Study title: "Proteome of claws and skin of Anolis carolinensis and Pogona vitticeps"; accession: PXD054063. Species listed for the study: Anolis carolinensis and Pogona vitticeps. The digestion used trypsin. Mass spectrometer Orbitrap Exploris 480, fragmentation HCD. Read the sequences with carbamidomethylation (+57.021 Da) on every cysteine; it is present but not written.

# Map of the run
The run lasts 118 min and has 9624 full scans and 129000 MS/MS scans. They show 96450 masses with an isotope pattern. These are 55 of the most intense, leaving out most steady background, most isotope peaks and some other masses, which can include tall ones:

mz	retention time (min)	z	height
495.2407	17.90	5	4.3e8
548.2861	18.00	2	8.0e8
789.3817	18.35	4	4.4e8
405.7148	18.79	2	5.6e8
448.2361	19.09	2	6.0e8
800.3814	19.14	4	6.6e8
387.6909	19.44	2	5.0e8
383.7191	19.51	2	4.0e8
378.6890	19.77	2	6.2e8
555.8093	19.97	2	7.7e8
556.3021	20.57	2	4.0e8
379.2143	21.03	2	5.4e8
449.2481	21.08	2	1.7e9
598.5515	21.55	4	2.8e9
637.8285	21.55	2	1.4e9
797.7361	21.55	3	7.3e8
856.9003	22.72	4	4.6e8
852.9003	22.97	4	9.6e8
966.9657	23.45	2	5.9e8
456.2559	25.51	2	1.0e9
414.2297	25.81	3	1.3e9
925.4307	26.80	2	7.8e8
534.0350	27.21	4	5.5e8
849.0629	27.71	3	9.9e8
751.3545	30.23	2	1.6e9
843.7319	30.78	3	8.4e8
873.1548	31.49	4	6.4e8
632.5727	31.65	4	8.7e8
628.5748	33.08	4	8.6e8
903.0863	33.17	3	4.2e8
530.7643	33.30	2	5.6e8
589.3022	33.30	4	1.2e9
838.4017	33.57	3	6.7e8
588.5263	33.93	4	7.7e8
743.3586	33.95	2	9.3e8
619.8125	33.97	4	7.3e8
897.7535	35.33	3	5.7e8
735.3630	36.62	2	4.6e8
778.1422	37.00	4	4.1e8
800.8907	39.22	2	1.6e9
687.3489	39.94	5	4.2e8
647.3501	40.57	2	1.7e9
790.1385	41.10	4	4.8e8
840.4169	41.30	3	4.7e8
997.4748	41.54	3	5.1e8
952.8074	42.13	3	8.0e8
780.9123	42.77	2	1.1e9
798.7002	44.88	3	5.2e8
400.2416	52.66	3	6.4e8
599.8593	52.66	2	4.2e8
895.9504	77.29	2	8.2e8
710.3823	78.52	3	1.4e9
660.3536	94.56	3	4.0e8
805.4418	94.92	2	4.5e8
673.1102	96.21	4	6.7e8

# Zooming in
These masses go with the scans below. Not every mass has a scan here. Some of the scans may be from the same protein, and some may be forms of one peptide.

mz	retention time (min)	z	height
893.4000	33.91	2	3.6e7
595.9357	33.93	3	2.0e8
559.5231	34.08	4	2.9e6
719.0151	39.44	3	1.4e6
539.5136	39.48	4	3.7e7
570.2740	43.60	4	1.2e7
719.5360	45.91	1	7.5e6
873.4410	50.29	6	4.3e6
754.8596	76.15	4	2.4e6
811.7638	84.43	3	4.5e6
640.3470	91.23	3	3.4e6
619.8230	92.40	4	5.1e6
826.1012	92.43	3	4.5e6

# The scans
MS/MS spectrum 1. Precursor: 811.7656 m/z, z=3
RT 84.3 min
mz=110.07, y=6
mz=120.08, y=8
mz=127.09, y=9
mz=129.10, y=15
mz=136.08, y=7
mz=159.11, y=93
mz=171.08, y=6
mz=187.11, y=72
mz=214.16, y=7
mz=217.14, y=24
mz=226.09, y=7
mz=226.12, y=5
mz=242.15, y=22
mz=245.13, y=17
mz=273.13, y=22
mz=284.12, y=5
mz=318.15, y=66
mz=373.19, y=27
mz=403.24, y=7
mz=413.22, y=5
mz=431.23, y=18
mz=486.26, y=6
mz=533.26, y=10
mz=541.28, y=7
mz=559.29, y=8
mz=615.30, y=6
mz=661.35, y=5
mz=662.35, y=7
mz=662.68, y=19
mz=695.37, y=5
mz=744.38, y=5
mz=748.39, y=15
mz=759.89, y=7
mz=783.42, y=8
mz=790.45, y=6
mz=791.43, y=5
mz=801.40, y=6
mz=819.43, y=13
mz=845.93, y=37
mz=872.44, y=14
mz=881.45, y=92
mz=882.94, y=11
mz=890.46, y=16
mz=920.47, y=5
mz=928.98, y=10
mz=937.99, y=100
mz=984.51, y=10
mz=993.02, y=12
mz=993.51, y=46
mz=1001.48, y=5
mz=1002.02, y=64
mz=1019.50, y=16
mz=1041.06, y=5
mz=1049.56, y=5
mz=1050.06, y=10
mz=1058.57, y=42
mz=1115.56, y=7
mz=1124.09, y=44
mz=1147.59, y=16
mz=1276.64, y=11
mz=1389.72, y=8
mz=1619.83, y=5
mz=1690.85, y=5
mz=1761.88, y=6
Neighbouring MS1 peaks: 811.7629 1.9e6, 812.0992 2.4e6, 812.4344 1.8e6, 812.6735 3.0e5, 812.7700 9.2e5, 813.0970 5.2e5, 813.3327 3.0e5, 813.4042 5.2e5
Peptide: SVMLQIAATELEKEAASKEQEK (good)
Protein: Troponin I, fast skeletal muscle (TNNI2, A0ABM5F8N1)
What each peak is:
- 937.99: y17(2+)
- 159.11: a2
- 881.45: y16(2+)
- 187.11: b2
- 318.15: b3
- 1002.02: y18(2+)
- 993.51: y18-17(2+)
- 1124.09: y20(2+)
- 1058.57: y19(2+)
- 845.93: y15(2+)
- 373.19: int. MLQ
- 217.14: int. ML-28
- 242.15: int. LQ
- 431.23: b4
- 245.13: int. ML
- 1019.50: y9
- 1147.59: y10
- 890.46: y8
- 129.10: y1-18
- 748.39: y6
- 872.44: y8-18
- 819.43: y7
- 993.02: y18-18(2+)
- 1276.64: y11
- 533.26: y4
- 1050.06: y19-17(2+)
- 928.98: y17-18(2+)
- 1389.72: y12
- 559.29: b5
- 214.16: int. LQ-28
- 759.89: y13(2+)
- 1115.56: y20-17(2+)
- 541.28: b5-18
- 403.24: a4
- 801.40: y7-18
- 1761.88: y16
- 413.22: b4-18
- 1690.85: y15
- 695.37: y12(2+)
- 1001.48: y9-18
- 1049.56: y19-18(2+)
- 1619.83: y14
- 661.35: y5

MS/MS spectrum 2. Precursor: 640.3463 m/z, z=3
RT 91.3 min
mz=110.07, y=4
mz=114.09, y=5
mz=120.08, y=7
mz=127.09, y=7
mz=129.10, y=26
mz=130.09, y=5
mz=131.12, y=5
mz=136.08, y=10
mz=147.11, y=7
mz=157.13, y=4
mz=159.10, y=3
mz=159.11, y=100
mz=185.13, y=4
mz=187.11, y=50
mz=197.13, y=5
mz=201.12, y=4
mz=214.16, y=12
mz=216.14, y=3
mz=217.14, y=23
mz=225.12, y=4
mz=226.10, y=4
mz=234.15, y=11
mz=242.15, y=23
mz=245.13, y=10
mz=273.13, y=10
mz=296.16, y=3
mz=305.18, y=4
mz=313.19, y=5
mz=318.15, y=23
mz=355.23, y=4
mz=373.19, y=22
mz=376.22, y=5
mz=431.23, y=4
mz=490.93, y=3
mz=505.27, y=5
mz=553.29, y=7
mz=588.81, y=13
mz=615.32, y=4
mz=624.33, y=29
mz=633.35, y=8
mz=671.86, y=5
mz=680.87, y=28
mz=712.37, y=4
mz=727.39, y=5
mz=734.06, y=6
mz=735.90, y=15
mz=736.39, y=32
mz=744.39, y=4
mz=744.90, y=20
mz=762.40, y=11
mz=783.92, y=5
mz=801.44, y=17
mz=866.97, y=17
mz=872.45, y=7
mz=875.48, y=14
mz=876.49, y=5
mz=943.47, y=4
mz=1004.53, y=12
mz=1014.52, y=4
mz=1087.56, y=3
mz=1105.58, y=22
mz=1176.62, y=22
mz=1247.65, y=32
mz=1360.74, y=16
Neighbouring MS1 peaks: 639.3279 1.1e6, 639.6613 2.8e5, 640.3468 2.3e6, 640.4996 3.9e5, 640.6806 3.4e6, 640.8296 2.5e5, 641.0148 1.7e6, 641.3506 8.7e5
Against scan 1, this peptide measures about 514.26 Da lighter. Recurring here: that scan's b2, b3 and b4. Shifted by that mass, divided by the ion's charge: scan 1's y11 to 762.40 (y7 here), y12 to 875.48 (y8 here), y14 to 1105.58 (y10 here), y15(2+) to 588.81 (y11(2+) here), y16(2+) to 624.33 (y12(2+) here).
Peptide: SVMLQIAATELEKEAASK (firm)
Protein: Troponin I, fast skeletal muscle (TNNI2, A0ABM5F8N1)
What each peak is:
- 159.11: a2
- 187.11: b2
- 1247.65: y12
- 736.39: y14-17(2+)
- 624.33: y12(2+)
- 680.87: y13(2+)
- 129.10: y1-18
- 217.14: int. ML-28
- 318.15: b3
- 242.15: int. LQ
- 1176.62: y11
- 373.19: y7-17(2+)
- 1105.58: y10
- 744.90: y14(2+)
- 801.44: y15(2+)
- 866.97: y16(2+)
- 1360.74: y13
- 735.90: y14-18(2+)
- 875.48: y8
- 588.81: y11(2+)
- 214.16: int. LQ-28
- 1004.53: y9
- 234.15: y2
- 762.40: y7
- 245.13: int. ML
- 633.35: y6
- 147.11: y1
- 553.29: y10(2+)
- 505.27: y5
- 130.09: y1-17
- 313.19: int. QIA
- 376.22: y4
- 305.18: y3
- 185.13: int. IA
- 744.39: y7-18
- 615.32: y12-18(2+)
- 431.23: b4
- 157.13: int. IA-28
- 355.23: int. LQI
- 1087.56: y10-18
- 216.14: y2-18

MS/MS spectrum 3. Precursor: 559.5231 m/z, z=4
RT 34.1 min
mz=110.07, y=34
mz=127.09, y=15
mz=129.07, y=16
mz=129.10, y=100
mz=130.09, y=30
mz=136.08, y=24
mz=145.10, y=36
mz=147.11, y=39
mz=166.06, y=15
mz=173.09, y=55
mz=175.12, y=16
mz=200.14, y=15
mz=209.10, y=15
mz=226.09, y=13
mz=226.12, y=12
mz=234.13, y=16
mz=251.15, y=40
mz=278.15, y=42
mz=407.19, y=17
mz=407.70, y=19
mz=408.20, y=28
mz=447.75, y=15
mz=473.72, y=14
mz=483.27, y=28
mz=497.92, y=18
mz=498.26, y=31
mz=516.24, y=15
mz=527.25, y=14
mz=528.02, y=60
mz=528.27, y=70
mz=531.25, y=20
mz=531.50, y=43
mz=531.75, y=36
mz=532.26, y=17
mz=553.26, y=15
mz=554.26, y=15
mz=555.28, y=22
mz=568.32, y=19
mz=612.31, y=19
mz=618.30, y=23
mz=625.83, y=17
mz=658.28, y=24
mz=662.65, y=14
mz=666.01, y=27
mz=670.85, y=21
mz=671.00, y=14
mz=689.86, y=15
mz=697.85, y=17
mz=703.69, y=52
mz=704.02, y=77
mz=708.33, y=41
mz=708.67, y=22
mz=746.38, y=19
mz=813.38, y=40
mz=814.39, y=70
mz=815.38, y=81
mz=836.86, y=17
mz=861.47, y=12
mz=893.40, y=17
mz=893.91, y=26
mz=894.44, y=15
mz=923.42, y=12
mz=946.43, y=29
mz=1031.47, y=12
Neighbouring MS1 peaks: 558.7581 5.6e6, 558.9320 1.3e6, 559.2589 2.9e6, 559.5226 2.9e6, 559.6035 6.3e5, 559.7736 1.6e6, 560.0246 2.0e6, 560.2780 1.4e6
Peptide: LHAKIEEVDEERYDTEMK (good)
Protein: Troponin I, fast skeletal muscle (TNNI2, A0ABM5F8N1)
What each peak is:
- 129.10: y1-18
- 531.50: y17(4+) isotope
- 278.15: y2
- 251.15: b2
- 147.11: y1
- 531.75: y17(4+) 2nd isotope
- 110.07: immonium H
- 130.09: y1-17
- 893.91: y14(2+) isotope
- 658.28: y10(2+)
- 136.08: immonium Y
- 531.25: y17(4+)
- 407.19: y3
- 836.86: y13(2+)
- 893.40: y14(2+)

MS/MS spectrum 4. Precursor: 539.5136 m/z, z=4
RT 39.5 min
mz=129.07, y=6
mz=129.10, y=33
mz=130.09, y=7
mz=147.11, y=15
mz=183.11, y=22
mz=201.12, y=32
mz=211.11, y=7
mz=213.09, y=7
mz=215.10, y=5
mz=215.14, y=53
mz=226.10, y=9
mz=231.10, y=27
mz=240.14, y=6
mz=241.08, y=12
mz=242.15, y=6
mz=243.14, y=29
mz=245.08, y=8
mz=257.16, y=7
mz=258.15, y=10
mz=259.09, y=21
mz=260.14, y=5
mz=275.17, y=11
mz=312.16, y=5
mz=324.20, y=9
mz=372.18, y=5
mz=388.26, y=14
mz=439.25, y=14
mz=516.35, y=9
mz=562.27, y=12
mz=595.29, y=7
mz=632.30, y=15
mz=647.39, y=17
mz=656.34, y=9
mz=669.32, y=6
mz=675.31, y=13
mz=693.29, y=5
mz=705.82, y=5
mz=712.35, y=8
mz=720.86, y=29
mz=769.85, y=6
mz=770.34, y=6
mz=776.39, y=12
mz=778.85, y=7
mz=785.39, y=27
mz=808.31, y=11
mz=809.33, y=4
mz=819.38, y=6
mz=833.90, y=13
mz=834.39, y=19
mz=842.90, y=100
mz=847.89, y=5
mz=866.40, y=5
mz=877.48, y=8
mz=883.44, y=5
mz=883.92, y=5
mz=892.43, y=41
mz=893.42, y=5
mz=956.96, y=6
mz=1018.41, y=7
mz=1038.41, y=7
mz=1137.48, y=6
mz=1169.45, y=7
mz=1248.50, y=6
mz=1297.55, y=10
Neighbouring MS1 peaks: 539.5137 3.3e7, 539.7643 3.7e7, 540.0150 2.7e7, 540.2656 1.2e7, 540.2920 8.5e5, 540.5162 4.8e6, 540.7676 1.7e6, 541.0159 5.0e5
Peptide: IEEVDEERYDTEMKLQK (firm)
Protein: Troponin I, fast skeletal muscle (TNNI2, A0ABM5F8N1)
What each peak is:
- 842.90: y13(2+)
- 215.14: a2
- 892.43: y14(2+)
- 129.10: y1-18
- 243.14: b2
- 720.86: y11(2+)
- 231.10: int. TE
- 785.39: y12(2+)
- 259.09: int. EE
- 834.39: y13-17(2+)
- 647.39: y5
- 147.11: y1
- 439.25: y7(2+)
- 388.26: y3
- 833.90: y13-18(2+)
- 562.27: y13(3+)
- 241.08: int. EE-18
- 776.39: y12-18(2+)
- 275.17: y2
- 258.15: y2-17
- 324.20: y5(2+)
- 516.35: y4
- 656.34: y10(2+)
- 245.08: int. DE
- 712.35: y11-17(2+)
- 877.48: y7
- 213.09: int. TE-18
- 595.29: y14(3+)
- 130.09: y1-17
- 257.16: y2-18
- 956.96: y15(2+)
- 242.15: int. LQ
- 215.10: int. VD
- 883.92: y14-17(2+)
- 883.44: y14-18(2+)
- 372.18: b3
- 260.14: int. MK

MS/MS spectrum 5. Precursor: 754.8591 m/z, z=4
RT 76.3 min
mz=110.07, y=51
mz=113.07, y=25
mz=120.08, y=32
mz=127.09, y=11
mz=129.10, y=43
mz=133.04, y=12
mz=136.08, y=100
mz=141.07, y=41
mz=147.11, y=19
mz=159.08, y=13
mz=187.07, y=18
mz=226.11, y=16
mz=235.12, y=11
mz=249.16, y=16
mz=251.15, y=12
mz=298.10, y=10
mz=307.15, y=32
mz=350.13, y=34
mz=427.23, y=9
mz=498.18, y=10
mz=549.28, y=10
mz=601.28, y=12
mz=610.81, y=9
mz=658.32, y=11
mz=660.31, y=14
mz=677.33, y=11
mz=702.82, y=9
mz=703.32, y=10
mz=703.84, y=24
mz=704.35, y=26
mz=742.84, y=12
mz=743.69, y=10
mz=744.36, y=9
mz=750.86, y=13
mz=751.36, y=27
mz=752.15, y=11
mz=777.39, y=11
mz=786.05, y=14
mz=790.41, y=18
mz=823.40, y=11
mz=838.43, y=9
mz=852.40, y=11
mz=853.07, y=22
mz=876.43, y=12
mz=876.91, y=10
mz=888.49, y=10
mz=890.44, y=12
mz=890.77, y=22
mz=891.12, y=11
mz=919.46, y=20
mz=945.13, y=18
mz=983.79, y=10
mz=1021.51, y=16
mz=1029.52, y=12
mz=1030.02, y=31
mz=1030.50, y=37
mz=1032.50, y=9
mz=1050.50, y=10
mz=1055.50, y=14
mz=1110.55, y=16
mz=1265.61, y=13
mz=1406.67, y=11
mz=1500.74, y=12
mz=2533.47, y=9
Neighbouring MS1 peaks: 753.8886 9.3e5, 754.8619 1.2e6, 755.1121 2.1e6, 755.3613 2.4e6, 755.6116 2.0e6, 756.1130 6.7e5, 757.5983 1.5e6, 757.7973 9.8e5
Peptide: ADYLAEHCPPLHLPHSMQELQELCK (good)
Protein: Troponin I, fast skeletal muscle (TNNI2, A0ABM5F8N1)
What each peak is:
- 136.08: immonium Y
- 110.07: immonium H
- 129.10: y1-18
- 1030.50: y8-17
- 350.13: b3
- 307.15: y2
- 919.46: y7
- 147.11: y1
- 187.07: b2
- 790.41: y6
- 660.31: y5-17
- 159.08: a2
- 1265.61: y10
- 876.43: b15(2+)
- 1029.52: y8-18
- 133.04: immonium C(cam)
- 1406.67: y23-18(2+)
- 677.33: y5
- 823.40: b21(3+)
- 498.18: int. AEHC
- 549.28: y4
- 703.32: b12(2+) isotope
- 702.82: b12(2+)

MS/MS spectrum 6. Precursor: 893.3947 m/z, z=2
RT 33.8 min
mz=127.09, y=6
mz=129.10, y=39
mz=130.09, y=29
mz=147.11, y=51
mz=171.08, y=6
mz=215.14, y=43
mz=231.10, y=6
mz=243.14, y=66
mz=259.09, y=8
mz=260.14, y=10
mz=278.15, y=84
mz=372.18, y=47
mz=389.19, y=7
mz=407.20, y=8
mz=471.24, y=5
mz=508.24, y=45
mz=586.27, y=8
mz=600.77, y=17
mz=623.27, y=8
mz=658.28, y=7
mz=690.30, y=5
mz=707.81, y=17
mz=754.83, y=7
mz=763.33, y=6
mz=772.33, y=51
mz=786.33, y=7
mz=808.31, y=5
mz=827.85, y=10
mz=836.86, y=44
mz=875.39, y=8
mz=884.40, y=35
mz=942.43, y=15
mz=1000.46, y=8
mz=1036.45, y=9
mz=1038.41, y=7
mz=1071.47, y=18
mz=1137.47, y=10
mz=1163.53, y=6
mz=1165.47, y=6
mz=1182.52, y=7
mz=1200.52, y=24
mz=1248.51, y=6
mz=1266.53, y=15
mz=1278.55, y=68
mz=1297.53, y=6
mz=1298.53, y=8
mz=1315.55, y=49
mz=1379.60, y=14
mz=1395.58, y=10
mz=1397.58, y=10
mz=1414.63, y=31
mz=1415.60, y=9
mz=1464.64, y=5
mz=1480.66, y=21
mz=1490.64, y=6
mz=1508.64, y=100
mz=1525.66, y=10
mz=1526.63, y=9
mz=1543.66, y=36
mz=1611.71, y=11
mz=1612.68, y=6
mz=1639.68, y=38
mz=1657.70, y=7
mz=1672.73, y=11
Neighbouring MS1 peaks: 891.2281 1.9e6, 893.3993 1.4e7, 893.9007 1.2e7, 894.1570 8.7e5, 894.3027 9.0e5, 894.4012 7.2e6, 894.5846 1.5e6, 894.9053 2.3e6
Compared with scan 4, this peptide measures about 369.25 Da lighter. Recurring here: that scan's b2, b3 and y1. Shifted by that mass, divided by the ion's charge: that scan's y12(2+) to 600.77 (y9(2+) here), y13(2+) to 658.28 (y10(2+) here), y14(2+) to 707.81 (y11(2+) here), y15(2+) to 772.33 (y12(2+) here).
Peptide: IEEVDEERYDTEMK (good)
Protein: Troponin I, fast skeletal muscle (TNNI2, A0ABM5F8N1)
What each peak is:
- 1508.64: b12
- 278.15: y2
- 1278.55: b10
- 243.14: b2
- 772.33: y12(2+)
- 147.11: y1
- 1315.55: y10
- 372.18: b3
- 508.24: y4
- 836.86: y13(2+)
- 215.14: a2
- 129.10: y1-18
- 1639.68: b13
- 1543.66: y12
- 884.40: parent-18(2+)
- 1414.63: y11
- 130.09: y1-17
- 1200.52: y9
- 1071.47: y8
- 600.77: y9(2+)
- 707.81: y11(2+)
- 942.43: y7
- 1379.60: b11
- 1672.73: y13
- 1397.58: y11-17
- 1525.66: y12-18
- 260.14: y2-18
- 827.85: y13-18(2+)
- 1526.63: y12-17
- 1000.46: b8
- 586.27: b5
- 259.09: int. EE
- 407.20: y3
- 623.27: y5
- 1298.53: y10-17
- 389.19: y3-18
- 786.33: y6
- 1182.52: y9-18
- 754.83: b12(2+)
- 658.28: y10(2+)
- 763.33: y12-18(2+)
- 231.10: int. TE
- 1297.53: y10-18
- 1490.64: b12-18
- 1163.53: b9
- 471.24: b4
- 690.30: b11(2+)

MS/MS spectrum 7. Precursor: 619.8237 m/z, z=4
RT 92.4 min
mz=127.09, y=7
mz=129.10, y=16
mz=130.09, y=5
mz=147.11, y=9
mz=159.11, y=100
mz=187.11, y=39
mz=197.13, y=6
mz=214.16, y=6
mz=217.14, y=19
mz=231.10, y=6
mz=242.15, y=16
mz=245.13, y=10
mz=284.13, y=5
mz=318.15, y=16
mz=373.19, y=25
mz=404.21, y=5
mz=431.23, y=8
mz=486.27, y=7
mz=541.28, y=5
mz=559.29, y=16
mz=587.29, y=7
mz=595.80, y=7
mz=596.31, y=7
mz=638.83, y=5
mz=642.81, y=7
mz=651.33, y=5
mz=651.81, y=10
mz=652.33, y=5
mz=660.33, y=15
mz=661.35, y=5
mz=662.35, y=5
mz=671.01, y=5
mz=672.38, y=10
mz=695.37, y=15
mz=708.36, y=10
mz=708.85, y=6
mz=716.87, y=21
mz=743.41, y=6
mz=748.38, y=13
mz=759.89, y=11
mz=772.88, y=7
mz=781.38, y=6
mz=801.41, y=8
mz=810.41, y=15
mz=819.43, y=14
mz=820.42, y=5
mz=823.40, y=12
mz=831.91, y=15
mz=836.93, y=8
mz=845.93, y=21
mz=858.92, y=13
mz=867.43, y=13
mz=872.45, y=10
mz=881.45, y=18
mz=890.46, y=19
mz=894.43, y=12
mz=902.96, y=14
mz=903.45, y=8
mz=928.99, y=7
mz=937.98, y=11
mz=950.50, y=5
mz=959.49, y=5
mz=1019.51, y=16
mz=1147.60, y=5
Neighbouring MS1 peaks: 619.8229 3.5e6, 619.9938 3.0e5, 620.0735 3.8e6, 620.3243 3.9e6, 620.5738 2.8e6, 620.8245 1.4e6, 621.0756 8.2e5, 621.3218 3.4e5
Relative to scan 1, the neutral mass is about 42.99 Da heavier. Shared peaks include scan 1's b3, b4, b5, y5, y6, y7, y8 and y9. Shifted by that mass, divided by the ion's charge: that scan's y12(2+) to 716.87, y13(2+) to 781.38, y15(2+) to 867.43, y16(2+) to 902.96, y17(2+) to 959.49.
Peptide: SVMLQIAATELEK[+43.0058]EAASKEQEK (good)
Protein: Troponin I, fast skeletal muscle (TNNI2, A0ABM5F8N1)
What each peak is:
- 159.11: a2
- 187.11: b2
- 373.19: int. MLQ
- 716.87: y12(2+)
- 890.46: y8
- 217.14: int. ML-28
- 318.15: b3
- 242.15: int. LQ
- 129.10: y1-18
- 1019.51: y9
- 559.29: b5
- 660.33: y11(2+)
- 831.91: y14(2+)
- 819.43: y7
- 902.96: y16(2+)
- 748.38: y6
- 867.43: y15(2+)
- 858.92: y15-17(2+)
- 894.43: y16-17(2+)
- 823.40: y14-17(2+)
- 708.36: y12-17(2+)
- 672.38: b6
- 245.13: int. ML
- 651.81: y11-17(2+)
- 872.45: y8-18
- 147.11: y1
- 431.23: b4
- 801.41: y7-18
- 772.88: y13-17(2+)
- 596.31: y10(2+) isotope
- 595.80: y10(2+)
- 587.29: y10-17(2+)
- 231.10: int. TE
- 781.38: y13(2+)
- 743.41: b7
- 214.16: int. LQ-28
- 950.50: y17-18(2+)
- 130.09: y1-17
- 661.35: y5
- 959.49: y17(2+)
- 820.42: b15-18(2+)
- 651.33: y11-18(2+)
- 541.28: b5-18
- 404.21: y3

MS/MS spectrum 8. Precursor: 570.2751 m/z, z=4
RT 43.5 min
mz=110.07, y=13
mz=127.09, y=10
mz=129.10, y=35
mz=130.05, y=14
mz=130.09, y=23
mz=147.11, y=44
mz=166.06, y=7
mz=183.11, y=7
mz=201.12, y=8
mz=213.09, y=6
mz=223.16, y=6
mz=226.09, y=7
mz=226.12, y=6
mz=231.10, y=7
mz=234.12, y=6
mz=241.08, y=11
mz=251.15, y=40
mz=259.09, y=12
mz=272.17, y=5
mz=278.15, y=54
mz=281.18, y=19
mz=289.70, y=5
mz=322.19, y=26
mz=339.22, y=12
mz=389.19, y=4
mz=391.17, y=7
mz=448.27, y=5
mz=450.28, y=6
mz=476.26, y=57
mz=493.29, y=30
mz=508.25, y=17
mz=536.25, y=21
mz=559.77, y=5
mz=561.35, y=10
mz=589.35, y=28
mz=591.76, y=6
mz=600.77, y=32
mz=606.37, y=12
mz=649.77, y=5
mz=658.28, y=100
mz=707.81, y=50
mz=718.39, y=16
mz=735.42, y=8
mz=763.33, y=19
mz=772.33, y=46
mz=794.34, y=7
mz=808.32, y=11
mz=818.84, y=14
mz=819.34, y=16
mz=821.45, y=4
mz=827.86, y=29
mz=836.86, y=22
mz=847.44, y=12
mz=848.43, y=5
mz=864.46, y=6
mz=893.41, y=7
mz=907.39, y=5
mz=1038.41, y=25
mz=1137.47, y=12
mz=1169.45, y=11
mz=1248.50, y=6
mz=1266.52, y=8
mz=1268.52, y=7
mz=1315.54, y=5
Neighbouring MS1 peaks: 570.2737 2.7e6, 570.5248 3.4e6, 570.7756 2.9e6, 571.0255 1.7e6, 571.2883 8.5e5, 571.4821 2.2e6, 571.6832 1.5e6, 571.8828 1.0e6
Against scan 3, this peptide measures about 43.01 Da heavier. The peaks in common include that scan's b2, y1, y2, y10(2+), y13(2+) and y14(2+).
Peptide: LHAK[+43.0058]IEEVDEERYDTEMK (good)
Protein: Troponin I, fast skeletal muscle (TNNI2, A0ABM5F8N1)
What each peak is:
- 658.28: y10(2+)
- 476.26: b4-17
- 278.15: y2
- 707.81: y11(2+)
- 772.33: y12(2+)
- 147.11: y1
- 251.15: b2
- 129.10: y1-18
- 600.77: y9(2+)
- 493.29: b4
- 827.86: y13-18(2+)
- 589.35: b5-17
- 322.19: b3
- 130.09: y1-17
- 836.86: y13(2+)
- 536.25: y8(2+)
- 763.33: y12-18(2+)
- 508.25: y4
- 718.39: b6-17
- 110.07: immonium H
- 259.09: int. EE
- 847.44: b7-17
- 606.37: b5
- 241.08: int. EE-18
- 735.42: b6
- 231.10: int. TE
- 893.41: y14(2+)
- 864.46: b7
- 591.76: y9-18(2+)
- 213.09: int. TE-18
- 223.16: a2
- 1315.54: y10
- 389.19: y3-18

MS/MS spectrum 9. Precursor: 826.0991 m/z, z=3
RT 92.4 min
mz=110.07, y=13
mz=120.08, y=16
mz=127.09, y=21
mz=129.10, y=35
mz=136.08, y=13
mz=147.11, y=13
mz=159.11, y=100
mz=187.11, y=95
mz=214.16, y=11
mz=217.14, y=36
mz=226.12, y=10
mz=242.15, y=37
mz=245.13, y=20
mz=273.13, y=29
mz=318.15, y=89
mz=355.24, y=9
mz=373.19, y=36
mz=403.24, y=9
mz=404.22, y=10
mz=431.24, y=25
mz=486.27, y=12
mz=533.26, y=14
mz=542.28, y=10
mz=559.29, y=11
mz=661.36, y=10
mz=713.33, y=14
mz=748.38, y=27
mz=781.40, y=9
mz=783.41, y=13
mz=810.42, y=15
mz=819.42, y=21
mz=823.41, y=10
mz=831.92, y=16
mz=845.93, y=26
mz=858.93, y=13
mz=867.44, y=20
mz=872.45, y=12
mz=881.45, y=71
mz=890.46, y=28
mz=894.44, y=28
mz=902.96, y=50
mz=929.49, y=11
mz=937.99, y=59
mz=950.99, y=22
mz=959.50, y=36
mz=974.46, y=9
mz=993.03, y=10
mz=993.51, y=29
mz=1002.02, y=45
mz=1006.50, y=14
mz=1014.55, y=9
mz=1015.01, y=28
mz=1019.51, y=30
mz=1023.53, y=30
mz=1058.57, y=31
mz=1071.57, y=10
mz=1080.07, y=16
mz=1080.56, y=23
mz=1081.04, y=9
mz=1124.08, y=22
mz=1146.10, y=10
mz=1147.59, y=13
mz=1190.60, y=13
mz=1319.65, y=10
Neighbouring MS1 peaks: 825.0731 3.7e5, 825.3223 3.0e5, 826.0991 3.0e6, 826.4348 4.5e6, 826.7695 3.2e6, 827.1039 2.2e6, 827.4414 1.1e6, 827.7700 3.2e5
The same neutral mass as scan 7, at another charge and at about the same time. Shared peaks include that scan's y7, y8, y9, y13(2+), y14(2+), y15(2+), y16(2+) and y17(2+).
Peptide: SVMLQIAATELEK[+43.0058]EAASKEQEK (good)
Protein: Troponin I, fast skeletal muscle (TNNI2, A0ABM5F8N1)
What each peak is:
- 159.11: a2
- 187.11: b2
- 318.15: b3
- 902.96: y16(2+)
- 242.15: int. LQ
- 373.19: int. MLQ
- 217.14: int. ML-28
- 959.50: y17(2+)
- 129.10: y1-18
- 1023.53: y18(2+)
- 1019.51: y9
- 890.46: y8
- 894.44: y16-17(2+)
- 1015.01: y18-17(2+)
- 748.38: y6
- 431.24: b4
- 950.99: y17-17(2+)
- 819.42: y7
- 867.44: y15(2+)
- 245.13: int. ML
- 1080.07: y19(2+)
- 831.92: y14(2+)
- 533.26: y4
- 858.93: y15-17(2+)
- 147.11: y1
- 1190.60: y10
- 872.45: y8-18
- 559.29: b5
- 214.16: int. LQ-28
- 661.36: y5
- 1071.57: y19-17(2+)
- 823.41: y14-17(2+)
- 404.22: y3
- 1319.65: y11
- 355.24: int. LQI
- 781.40: y13(2+)
- 403.24: a4

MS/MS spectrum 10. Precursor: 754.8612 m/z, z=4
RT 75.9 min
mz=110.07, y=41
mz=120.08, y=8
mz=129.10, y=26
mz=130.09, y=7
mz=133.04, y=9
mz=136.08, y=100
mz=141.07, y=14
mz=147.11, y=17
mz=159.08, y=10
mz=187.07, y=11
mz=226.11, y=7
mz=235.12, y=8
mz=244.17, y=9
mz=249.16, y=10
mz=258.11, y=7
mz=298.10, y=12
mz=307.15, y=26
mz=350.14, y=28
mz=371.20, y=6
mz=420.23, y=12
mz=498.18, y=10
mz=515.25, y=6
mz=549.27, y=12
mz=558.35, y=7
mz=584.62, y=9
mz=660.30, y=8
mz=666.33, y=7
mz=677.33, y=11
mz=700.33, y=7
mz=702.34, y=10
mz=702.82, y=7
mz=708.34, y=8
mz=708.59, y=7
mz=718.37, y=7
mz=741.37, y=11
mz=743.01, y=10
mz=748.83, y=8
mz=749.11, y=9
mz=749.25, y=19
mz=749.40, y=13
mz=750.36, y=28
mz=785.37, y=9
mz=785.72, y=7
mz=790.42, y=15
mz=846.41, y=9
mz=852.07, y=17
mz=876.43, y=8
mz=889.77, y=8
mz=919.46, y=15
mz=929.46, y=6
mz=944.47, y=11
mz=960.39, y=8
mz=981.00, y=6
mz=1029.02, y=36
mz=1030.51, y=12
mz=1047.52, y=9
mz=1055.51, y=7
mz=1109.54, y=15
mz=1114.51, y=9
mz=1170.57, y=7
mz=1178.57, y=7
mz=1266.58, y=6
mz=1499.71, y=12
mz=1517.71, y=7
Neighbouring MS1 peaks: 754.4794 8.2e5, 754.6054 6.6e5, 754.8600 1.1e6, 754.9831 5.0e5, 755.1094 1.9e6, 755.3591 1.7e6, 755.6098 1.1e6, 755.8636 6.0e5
The same precursor as scan 5 and at about the same time. Recurring here: scan 5's b12(2+), b15(2+), y1, y2, y4, y5, y6 and y7.
Peptide: ADYLAEHCPPLHLPHSMQELQELCK (firm)
Protein: Troponin I, fast skeletal muscle (TNNI2, A0ABM5F8N1)
What each peak is:
- 136.08: immonium Y
- 110.07: immonium H
- 1029.02: y17(2+)
- 350.14: b3
- 750.36: y12(2+)
- 129.10: y1-18
- 307.15: y2
- 147.11: y1
- 852.07: y21(3+)
- 919.46: y7
- 790.42: y6
- 549.27: y4
- 420.23: y3
- 298.10: int. HC
- 1499.71: y12
- 187.07: b2
- 677.33: y5
- 159.08: a2
- 743.01: b19(3+)
- 498.18: int. AEHC
- 584.62: b15(3+)
- 1047.52: y8
- 133.04: immonium C(cam)
- 660.30: y5-17
- 960.39: b8
- 708.34: y23(4+)
- 876.43: b15(2+)
- 889.77: y22(3+)
- 235.12: int. PH
- 558.35: int. PPLHL
- 708.59: y23(4+) isotope
- 1170.57: b20(2+)
- 130.09: y1-17
- 1178.57: y9
- 258.11: int. QE
- 702.82: b12(2+)
- 515.25: y8-18(2+)
- 371.20: int. QEL

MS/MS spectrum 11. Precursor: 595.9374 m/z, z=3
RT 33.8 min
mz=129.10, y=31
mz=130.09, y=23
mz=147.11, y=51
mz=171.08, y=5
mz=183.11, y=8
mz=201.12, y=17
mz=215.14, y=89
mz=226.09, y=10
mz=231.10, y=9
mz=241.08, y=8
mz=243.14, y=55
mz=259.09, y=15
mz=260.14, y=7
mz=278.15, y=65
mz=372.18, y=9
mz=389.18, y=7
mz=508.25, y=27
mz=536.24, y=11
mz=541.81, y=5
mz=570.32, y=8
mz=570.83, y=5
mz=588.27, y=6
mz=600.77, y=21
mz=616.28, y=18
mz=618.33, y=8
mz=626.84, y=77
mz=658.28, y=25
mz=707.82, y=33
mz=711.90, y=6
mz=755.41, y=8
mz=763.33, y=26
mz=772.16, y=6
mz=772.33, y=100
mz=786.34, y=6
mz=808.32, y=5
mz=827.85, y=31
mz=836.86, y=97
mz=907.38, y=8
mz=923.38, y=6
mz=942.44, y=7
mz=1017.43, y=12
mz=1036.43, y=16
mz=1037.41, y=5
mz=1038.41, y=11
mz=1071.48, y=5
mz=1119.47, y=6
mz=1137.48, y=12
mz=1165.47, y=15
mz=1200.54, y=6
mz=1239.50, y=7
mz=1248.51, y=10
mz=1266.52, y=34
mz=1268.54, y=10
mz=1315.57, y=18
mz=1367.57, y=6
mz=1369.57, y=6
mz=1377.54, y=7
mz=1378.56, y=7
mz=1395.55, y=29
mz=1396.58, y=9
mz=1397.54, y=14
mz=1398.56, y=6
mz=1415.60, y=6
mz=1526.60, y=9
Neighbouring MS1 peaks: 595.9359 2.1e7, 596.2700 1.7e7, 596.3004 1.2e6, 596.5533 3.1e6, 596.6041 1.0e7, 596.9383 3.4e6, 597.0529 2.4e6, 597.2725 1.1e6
Same neutral mass as scan 6, in a different charge state and at about the same time. Recurring here: that scan's y8, y9, y9(2+), y10, y10(2+), y11(2+), y12(2+) and y13(2+).
Peptide: IEEVDEERYDTEMK (firm)
Protein: Troponin I, fast skeletal muscle (TNNI2, A0ABM5F8N1)
What each peak is:
- 772.33: y12(2+)
- 836.86: y13(2+)
- 215.14: a2
- 278.15: y2
- 243.14: b2
- 147.11: y1
- 707.82: y11(2+)
- 129.10: y1-18
- 827.85: y13-18(2+)
- 508.25: y4
- 763.33: y12-18(2+)
- 658.28: y10(2+)
- 130.09: y1-17
- 600.77: y9(2+)
- 1315.57: y10
- 259.09: int. EE
- 536.24: y8(2+)
- 231.10: int. TE
- 372.18: b3
- 241.08: int. EE-18
- 260.14: y2-18
- 389.18: y3-18
- 942.44: y7
- 786.34: y6
- 1200.54: y9
- 1071.48: y8

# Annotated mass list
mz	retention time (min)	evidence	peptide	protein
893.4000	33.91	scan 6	IEEVDEERYDTEMK	TNNI2
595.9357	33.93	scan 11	IEEVDEERYDTEMK	TNNI2
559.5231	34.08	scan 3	LHAKIEEVDEERYDTEMK	TNNI2
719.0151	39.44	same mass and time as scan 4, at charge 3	IEEVDEERYDTEMKLQK	TNNI2
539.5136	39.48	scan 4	IEEVDEERYDTEMKLQK	TNNI2
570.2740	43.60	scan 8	LHAK[+43.0058]IEEVDEERYDTEMK	TNNI2
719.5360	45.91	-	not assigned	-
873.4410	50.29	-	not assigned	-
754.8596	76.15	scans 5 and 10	ADYLAEHCPPLHLPHSMQELQELCK	TNNI2
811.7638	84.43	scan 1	SVMLQIAATELEKEAASKEQEK	TNNI2
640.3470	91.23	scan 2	SVMLQIAATELEKEAASK	TNNI2
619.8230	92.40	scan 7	SVMLQIAATELEK[+43.0058]EAASKEQEK	TNNI2
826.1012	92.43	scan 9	SVMLQIAATELEK[+43.0058]EAASKEQEK	TNNI2

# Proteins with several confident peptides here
- Scans 1, 2, 3, 4, 5, 6, 7, 8, 9, 10 and 11: 6 peptides of Troponin I, fast skeletal muscle (TNNI2, A0ABM5F8N1). These scans cover residues 42-88 and 90-110 of its 206 residues.